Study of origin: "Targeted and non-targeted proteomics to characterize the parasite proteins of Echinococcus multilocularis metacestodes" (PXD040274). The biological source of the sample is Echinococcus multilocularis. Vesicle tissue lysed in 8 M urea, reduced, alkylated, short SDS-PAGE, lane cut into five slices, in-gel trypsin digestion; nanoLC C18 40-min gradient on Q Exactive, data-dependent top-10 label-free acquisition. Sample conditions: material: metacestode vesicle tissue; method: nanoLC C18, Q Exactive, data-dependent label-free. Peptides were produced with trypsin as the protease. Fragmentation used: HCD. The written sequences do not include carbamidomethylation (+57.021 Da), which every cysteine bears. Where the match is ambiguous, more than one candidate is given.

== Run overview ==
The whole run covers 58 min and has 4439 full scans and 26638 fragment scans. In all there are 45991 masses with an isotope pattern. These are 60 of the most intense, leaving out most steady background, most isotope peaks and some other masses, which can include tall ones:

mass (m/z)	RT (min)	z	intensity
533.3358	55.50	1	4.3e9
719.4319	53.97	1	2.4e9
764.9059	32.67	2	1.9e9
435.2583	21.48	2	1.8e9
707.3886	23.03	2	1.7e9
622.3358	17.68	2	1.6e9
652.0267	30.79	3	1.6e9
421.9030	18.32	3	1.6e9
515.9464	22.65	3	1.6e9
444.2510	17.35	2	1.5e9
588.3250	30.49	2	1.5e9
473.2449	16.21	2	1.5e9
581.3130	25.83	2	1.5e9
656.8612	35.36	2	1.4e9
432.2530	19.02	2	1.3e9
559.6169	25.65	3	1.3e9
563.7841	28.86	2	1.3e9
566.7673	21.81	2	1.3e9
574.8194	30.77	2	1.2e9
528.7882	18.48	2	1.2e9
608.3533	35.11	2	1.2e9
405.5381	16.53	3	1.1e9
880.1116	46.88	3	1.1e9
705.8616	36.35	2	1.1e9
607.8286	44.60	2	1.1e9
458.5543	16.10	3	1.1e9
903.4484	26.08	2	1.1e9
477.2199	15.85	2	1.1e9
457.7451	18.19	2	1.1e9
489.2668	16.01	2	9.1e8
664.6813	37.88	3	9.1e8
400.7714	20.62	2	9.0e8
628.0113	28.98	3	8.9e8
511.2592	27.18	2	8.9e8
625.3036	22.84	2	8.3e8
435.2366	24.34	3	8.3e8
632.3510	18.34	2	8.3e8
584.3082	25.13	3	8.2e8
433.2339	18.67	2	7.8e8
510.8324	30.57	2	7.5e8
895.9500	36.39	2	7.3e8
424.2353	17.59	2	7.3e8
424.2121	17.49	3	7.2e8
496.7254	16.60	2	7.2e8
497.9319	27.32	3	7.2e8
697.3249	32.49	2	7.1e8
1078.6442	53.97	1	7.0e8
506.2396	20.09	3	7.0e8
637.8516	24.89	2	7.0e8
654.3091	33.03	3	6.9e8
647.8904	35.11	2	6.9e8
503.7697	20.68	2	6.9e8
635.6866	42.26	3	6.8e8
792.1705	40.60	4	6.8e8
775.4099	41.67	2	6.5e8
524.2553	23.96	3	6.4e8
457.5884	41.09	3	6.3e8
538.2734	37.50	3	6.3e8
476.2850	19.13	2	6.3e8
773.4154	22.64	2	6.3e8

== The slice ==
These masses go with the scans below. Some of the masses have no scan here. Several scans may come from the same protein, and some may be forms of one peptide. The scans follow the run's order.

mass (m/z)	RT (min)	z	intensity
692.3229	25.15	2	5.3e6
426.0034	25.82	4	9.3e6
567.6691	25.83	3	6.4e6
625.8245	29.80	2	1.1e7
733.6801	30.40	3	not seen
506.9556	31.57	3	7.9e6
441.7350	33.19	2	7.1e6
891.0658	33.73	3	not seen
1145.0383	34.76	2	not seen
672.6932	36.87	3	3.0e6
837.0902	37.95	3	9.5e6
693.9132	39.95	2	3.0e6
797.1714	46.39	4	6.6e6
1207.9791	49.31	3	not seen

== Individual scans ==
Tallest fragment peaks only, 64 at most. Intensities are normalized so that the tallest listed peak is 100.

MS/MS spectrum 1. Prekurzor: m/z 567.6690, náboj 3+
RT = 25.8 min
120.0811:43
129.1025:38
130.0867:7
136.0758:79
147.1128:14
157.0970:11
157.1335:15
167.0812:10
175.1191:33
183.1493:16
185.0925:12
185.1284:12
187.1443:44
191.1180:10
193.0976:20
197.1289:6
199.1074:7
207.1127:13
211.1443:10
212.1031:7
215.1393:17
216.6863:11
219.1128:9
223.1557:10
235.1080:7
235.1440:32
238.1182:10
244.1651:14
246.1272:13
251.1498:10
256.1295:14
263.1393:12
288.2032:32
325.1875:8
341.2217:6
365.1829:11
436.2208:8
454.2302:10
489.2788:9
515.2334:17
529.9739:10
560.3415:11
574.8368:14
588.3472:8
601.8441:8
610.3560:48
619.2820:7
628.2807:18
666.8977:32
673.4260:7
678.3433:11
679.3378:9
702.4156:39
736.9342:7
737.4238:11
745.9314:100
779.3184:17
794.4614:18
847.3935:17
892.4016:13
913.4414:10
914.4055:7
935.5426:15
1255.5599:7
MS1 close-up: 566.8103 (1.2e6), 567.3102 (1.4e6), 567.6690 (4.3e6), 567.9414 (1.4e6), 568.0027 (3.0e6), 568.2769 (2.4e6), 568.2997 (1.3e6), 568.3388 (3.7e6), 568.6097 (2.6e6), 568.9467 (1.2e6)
First choice: LPSAIAGRPLHVTVNR
ID confidence: 99%
Alternative assignments: none
Fragment annotation:
175.1191: y1
183.1493: a2
211.1443: b2
238.1182: internal-PSA-H2O
256.1295: internal-PSA
489.2788: y4
529.9739: y15+++
574.8368: y10++
588.3472: y5
601.8441: y11-NH3++
610.3560: b7
666.8977: y12++
702.4156: y13++
737.4238: y14-NH3++
745.9314: y14++
794.4614: y15++
935.5426: y8

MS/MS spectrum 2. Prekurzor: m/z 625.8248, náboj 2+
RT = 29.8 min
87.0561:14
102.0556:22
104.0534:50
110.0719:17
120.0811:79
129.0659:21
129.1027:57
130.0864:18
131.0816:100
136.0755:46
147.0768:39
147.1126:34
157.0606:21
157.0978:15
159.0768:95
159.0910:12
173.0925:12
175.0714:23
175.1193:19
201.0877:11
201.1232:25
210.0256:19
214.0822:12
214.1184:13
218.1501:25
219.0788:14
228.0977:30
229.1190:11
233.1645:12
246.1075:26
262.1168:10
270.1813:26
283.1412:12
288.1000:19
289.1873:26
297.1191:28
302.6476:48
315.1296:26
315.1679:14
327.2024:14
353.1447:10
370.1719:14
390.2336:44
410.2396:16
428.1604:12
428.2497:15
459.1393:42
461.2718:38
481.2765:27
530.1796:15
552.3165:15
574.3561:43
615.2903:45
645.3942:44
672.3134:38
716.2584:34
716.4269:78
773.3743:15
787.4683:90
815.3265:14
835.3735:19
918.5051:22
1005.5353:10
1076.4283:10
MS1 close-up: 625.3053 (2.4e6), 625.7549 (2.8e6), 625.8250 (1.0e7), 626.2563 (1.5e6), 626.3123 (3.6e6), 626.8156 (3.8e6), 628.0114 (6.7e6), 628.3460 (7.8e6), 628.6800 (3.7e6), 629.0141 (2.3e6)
First choice: SASSMAAALATAAK
ID confidence: 99%
Alternative assignments: none
Fragment annotation:
104.0534: imm(M)
129.1027: y1-H2O
130.0864: y1-NH3
131.0816: a2
147.0768: internal-SS-CO
147.1126: y1
157.0606: internal-SS-H2O
159.0768: b2
173.0925: internal-AT
175.0714: internal-SS
201.1232: y2-NH3
214.1184: internal-AAA
218.1501: y2
219.0788: internal-SM
228.0977: b3-H2O
246.1075: b3
289.1873: y3
315.1296: b4-H2O
315.1679: internal-ATAA
327.2024: internal-AAAL
390.2336: y4
461.2718: y5
574.3561: y6
645.3942: y7
716.4269: y8
787.4683: y9
918.5051: y10
1005.5353: y11
Apparently also in the isolation window: GVLFYGPPGCGK/2 at m/z 626.31, with b2 157.0978, b3 270.1813, y6 615.2903, y7 672.3134, y8 835.3735

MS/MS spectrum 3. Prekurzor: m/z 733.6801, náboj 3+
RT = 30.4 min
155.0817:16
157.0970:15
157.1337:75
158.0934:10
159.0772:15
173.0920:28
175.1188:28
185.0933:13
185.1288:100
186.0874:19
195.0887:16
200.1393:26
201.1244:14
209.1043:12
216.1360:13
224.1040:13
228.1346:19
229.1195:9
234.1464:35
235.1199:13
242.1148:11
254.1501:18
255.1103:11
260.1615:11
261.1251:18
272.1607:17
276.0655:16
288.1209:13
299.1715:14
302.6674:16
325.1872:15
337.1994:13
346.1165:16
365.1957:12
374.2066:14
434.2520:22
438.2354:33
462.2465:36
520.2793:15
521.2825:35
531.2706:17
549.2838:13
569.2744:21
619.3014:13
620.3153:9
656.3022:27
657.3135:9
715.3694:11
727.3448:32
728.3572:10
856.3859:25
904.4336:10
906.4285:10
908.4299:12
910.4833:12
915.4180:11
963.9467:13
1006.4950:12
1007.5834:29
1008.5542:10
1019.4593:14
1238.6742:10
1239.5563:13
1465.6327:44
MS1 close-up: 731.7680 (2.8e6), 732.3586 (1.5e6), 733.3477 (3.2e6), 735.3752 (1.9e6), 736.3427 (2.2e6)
First choice: LASPGVAHPEGYYEASMGFSK isolated at M+1
ID confidence: 99%
Alternative assignments: none
Fragment annotation:
157.1337: a2
185.1288: b2
216.1360: y2-H2O
224.1040: internal-SPG-H2O
228.1346: internal-GVA
234.1464: y2
242.1148: internal-SPG
254.1501: b3-H2O
272.1607: b3
288.1209: internal-EAS
325.1872: internal-PGVA
365.1957: internal-GVAH
438.2354: y4
462.2465: internal-PGVAH
569.2744: y5
656.3022: y6
727.3448: y7
856.3859: y8
915.4180: y17++
963.9467: y18++
1019.4593: y9
1239.5563: y11
1465.6327: y13

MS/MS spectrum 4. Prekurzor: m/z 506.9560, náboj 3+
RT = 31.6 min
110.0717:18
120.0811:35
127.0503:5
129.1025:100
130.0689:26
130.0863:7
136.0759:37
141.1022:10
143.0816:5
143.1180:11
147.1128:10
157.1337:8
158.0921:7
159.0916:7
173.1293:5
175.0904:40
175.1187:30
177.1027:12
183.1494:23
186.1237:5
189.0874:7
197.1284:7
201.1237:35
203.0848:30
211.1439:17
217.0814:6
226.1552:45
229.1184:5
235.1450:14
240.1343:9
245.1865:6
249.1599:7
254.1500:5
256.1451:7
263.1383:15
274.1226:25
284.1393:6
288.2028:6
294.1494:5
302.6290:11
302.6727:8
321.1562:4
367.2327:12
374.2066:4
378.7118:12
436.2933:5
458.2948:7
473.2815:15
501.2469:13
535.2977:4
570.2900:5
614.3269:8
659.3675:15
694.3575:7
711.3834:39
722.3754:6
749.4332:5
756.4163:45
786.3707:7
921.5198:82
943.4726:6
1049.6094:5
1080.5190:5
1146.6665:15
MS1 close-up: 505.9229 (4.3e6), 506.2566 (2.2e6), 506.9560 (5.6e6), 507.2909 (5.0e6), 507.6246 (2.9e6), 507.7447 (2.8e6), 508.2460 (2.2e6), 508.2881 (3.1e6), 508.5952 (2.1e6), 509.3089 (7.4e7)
First choice: MAAVPKPLPLYYR
ID confidence: 99%
Alternative assignments: none
Fragment annotation:
136.0759: imm(Y)
158.0921: y1-NH3
175.0904: a2
175.1187: y1
203.0848: b2
274.1226: b3
321.1562: y2-NH3
374.2066: internal-PLY
436.2933: internal-PKPL
501.2469: y3
614.3269: y4
694.3575: y5-NH3
711.3834: y5
921.5198: y7
1049.6094: y8
1146.6665: y9

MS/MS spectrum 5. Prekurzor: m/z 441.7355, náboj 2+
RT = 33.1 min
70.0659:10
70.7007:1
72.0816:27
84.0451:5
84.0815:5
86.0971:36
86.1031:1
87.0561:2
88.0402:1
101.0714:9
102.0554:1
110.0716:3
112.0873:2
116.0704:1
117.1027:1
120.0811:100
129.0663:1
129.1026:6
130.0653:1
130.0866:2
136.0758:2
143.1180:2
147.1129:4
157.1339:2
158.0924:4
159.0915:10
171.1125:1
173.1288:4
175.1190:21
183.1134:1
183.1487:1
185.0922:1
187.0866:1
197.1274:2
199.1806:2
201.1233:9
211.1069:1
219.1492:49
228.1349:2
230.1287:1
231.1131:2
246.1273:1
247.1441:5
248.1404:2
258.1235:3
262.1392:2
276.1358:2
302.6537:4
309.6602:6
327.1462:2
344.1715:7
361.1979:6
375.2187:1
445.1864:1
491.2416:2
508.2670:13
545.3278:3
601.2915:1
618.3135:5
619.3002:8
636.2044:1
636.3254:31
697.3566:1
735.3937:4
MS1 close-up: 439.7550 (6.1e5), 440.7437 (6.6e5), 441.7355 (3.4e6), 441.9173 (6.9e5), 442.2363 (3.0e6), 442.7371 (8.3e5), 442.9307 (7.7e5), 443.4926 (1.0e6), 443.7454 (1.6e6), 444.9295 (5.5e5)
First choice: no confident match

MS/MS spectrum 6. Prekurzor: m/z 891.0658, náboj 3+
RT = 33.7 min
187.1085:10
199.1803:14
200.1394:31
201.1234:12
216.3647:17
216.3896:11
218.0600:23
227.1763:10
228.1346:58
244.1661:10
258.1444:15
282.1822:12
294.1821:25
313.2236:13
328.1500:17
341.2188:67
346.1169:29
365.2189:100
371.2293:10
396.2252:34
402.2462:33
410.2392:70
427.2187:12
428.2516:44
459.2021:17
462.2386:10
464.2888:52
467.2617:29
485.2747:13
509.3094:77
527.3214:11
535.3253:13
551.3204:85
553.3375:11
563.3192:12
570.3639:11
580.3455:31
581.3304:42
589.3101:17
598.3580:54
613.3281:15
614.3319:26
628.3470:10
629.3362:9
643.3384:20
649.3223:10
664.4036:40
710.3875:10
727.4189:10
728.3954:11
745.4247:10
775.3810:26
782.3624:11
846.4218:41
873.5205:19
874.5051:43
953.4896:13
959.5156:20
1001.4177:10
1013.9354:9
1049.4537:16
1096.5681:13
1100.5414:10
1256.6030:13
First choice: no confident match

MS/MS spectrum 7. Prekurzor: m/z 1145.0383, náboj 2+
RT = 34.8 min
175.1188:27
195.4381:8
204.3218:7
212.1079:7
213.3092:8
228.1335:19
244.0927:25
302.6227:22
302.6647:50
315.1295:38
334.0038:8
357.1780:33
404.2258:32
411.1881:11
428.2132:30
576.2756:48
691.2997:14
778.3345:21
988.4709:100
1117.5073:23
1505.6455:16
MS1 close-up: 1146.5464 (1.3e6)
First choice: INEALGSVDCLEPLSDGDTQR
ID confidence: 99%
Alternative assignments: none
Fragment annotation:
175.1188: y1
228.1335: b2
244.0927: internal-NE
315.1295: internal-NEA
357.1780: b3
404.2258: y3
411.1881: b4-NH3
428.2132: b4
576.2756: y5
691.2997: y6
778.3345: y7
988.4709: y9
1117.5073: y10
1505.6455: y13

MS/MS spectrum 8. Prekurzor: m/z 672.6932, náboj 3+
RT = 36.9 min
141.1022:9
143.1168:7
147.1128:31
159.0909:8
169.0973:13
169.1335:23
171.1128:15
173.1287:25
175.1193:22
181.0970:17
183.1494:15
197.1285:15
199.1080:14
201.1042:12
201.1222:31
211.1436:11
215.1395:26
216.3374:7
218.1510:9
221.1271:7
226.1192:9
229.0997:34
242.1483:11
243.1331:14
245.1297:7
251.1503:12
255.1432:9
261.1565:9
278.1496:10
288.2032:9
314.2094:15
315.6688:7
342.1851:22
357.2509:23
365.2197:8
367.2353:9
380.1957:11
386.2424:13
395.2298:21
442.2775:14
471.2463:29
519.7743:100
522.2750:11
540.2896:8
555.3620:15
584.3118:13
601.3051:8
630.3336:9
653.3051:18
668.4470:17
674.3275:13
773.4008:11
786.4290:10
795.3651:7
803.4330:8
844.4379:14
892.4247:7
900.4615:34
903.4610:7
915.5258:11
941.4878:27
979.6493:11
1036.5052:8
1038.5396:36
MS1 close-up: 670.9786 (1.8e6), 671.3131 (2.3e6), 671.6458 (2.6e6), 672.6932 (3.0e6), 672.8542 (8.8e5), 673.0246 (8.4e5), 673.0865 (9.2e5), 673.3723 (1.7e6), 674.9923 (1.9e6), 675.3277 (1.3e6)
First choice: LEPMIPTPVPPAVCQPAAK
ID confidence: 99%
Alternative assignments: none
Fragment annotation:
147.1128: y1
201.1222: y2-NH3
215.1395: a2
218.1510: y2
243.1331: b2
342.1851: internal-PMI
365.2197: internal-VPPA
386.2424: y4
395.2298: internal-PTPV
471.2463: y9++
519.7743: y10++
540.2896: internal-PMIPT
584.3118: b5
653.3051: internal-PPAVCQ
674.3275: y6
773.4008: y7
844.4379: y8
941.4878: y9
1038.5396: y10

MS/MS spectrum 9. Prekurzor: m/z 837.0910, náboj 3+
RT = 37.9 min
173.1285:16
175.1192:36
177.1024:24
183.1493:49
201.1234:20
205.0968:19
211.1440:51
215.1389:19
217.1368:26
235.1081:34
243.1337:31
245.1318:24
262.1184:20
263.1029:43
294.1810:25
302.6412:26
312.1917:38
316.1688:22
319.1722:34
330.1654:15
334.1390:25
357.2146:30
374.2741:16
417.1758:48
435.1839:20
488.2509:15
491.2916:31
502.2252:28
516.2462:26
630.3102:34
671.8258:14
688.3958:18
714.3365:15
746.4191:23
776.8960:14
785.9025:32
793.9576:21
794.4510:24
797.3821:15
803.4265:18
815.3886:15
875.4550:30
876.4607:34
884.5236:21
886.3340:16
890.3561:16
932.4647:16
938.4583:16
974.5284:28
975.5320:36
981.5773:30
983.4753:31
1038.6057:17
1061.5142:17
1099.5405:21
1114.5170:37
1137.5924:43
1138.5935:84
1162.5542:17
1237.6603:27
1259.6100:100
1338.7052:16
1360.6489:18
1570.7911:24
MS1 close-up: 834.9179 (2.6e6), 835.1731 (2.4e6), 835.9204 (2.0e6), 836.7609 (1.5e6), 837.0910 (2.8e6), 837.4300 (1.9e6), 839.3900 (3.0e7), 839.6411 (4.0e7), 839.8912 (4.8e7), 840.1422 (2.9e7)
First choice: AGFGSLELYPLTPTEEDQADVKK isolated at M+1
ID confidence: 90%
Alternative assignments: none
Fragment annotation:
262.1184: internal-GFG
294.1810: internal-PLT-H2O
312.1917: internal-PLT
330.1654: internal-SLE
374.2741: y3
630.3102: y11++
671.8258: y12-H2O++
688.3958: y6
776.8960: y14-H2O++
785.9025: y14++
803.4265: y7
932.4647: y8
938.4583: b9
1061.5142: y9
1162.5542: y10
1259.6100: y11
1360.6489: y12
1570.7911: y14

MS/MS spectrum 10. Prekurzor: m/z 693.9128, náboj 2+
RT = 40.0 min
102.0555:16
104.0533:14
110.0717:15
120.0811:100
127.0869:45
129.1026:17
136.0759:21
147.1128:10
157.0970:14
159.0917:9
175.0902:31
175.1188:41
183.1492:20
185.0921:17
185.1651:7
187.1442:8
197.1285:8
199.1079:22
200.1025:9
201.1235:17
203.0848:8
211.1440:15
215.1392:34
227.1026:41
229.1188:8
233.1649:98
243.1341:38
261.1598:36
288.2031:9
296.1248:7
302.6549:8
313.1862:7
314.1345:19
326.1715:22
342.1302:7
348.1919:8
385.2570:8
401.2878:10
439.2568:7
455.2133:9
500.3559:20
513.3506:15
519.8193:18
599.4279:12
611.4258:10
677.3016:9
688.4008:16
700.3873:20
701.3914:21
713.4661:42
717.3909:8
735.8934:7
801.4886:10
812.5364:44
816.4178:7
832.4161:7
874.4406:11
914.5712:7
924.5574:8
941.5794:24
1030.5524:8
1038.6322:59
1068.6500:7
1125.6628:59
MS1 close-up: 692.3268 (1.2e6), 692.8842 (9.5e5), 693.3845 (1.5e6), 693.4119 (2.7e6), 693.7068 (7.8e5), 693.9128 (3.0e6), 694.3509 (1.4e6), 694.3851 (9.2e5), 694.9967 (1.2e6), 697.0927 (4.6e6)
First choice: FISPEVNVVLLR isolated at M+1
ID confidence: 99%
Alternative assignments: none
Fragment annotation:
102.0555: imm(E)
120.0811: imm(F)
157.0970: internal-SP-CO
175.1188: y1
185.0921: internal-SP
199.1079: internal-PE-CO
201.1235: internal-IS
227.1026: internal-PE
229.1188: internal-EV
233.1649: a2
261.1598: b2
288.2031: y2
296.1248: internal-SPE-H2O
313.1862: internal-VNV
314.1345: internal-SPE
326.1715: internal-PEV
348.1919: b3
401.2878: y3
500.3559: y4
519.8193: y9++
599.4279: y5
713.4661: y6
812.5364: y7
924.5574: y8-NH3
941.5794: y8
1038.6322: y9
1125.6628: y10

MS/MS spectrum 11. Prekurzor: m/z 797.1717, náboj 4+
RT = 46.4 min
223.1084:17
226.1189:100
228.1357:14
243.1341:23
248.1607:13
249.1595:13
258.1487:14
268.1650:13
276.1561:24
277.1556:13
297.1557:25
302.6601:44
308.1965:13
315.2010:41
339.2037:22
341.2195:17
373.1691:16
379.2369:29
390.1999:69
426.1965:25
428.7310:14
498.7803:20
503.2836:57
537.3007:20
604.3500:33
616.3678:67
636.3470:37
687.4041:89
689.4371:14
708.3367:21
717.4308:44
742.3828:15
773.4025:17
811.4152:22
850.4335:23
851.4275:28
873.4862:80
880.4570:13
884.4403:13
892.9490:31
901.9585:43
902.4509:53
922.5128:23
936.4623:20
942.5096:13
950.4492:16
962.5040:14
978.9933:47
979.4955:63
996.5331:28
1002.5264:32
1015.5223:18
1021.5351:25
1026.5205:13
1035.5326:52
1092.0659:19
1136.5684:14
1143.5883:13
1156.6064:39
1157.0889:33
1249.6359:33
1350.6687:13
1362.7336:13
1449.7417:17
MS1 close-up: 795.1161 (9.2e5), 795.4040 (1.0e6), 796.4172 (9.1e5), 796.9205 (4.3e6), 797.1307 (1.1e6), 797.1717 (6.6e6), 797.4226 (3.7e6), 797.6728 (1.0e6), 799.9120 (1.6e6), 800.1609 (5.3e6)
First choice: ATAVGGNHEVSLILSHDTPGLLEWALLNEK isolated at M+1
ID confidence: 99%
Alternative assignments: none
Fragment annotation:
226.1189: b3-H2O
228.1357: internal-LN
243.1341: internal-LE
258.1487: y2-H2O
268.1650: internal-PGL
276.1561: y2
341.2195: internal-LLN
373.1691: y3-NH3
390.1999: y3
428.7310: y7-NH3++
503.2836: y4
616.3678: y5
687.4041: y6
708.3367: b8
851.4275: b17++
873.4862: y7
892.9490: b18-H2O++
901.9585: b18++
936.4623: b10
978.9933: b20++
979.4955: b20++ M+1
1002.5264: y8
1026.5205: b21-H2O++
1035.5326: b21++
1092.0659: b22++
1136.5684: b12
1156.6064: b23++
1249.6359: b13
1362.7336: b14

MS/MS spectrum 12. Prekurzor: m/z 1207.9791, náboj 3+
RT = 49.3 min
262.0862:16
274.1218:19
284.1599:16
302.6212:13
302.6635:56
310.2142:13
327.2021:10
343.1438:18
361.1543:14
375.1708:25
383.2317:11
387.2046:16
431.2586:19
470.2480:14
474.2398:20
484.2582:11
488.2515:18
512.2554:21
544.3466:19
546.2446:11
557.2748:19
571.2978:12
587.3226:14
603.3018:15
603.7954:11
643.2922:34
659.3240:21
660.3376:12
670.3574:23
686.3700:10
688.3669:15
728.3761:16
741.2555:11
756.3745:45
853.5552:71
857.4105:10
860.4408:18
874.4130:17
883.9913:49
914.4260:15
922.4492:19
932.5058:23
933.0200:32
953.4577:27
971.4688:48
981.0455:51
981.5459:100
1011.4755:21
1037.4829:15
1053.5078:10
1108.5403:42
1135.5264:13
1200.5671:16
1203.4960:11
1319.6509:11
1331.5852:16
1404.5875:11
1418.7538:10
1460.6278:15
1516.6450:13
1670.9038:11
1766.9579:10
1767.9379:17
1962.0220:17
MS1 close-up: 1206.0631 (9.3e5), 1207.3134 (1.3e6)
First choice: VTCLLTPPPGYMISQPPPPSTMALTDPLVLNVAK isolated at M+3
ID confidence: 90%
Alternative assignments: none
Fragment annotation:
310.2142: internal-PLV
327.2021: internal-VLN
343.1438: b3-H2O
361.1543: b3
375.1708: internal-TCL
387.2046: internal-CLL
431.2586: y4
474.2398: b4
488.2515: internal-TCLL
544.3466: y5
587.3226: b5
643.2922: internal-PPPGYM
659.3240: internal-PPGYMI
670.3574: b6-H2O
688.3669: b6
853.5552: y8
883.9913: y17++
932.5058: y18++
981.0455: y19++
981.5459: y19++ M+1
1766.9579: y17

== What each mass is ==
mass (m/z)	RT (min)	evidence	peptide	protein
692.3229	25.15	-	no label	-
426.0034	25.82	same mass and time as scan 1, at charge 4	LPSAIAGRPLHVTVNR	Microtubule associated protein 1A (A0A068Y5F7)
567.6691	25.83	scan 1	LPSAIAGRPLHVTVNR	Microtubule associated protein 1A (A0A068Y5F7)
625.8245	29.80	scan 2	SASSMAAALATAAK	Microtubule associated protein 1A (A0A068Y5F7)
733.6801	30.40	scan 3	LASPGVAHPEGYYEASMGFSK isolated at M+1	Microtubule associated protein 1A (A0A068Y5F7)
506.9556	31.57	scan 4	MAAVPKPLPLYYR	Microtubule associated protein 1A (A0A068Y5F7)
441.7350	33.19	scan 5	no label	-
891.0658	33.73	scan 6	no label	-
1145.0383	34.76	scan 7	INEALGSVDCLEPLSDGDTQR	Microtubule associated protein 1A (A0A068Y5F7)
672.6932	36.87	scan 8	LEPMIPTPVPPAVCQPAAK	Microtubule associated protein 1A (A0A068Y5F7)
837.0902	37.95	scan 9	AGFGSLELYPLTPTEEDQADVKK isolated at M+1	Microtubule associated protein 1A (A0A068Y5F7)
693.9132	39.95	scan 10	FISPEVNVVLLR isolated at M+1	Microtubule associated protein 1A (A0A068Y5F7)
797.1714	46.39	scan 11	ATAVGGNHEVSLILSHDTPGLLEWALLNEK isolated at M+1	Microtubule associated protein 1A (A0A068Y5F7)
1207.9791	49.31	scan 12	VTCLLTPPPGYMISQPPPPSTMALTDPLVLNVAK isolated at M+3	Microtubule associated protein 1A (A0A068Y5F7)

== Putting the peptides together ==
- Scans 1, 2, 3, 4, 7, 8, 9, 10, 11 and 12: 10 peptides of Microtubule associated protein 1A (EmuJ_000733000, A0A068Y5F7). These scans cover residues 41-61, 72-83, 181-196, 231-249, 340-373, 402-437, 445-458, 716-736 and 802-831 of its 876 residues.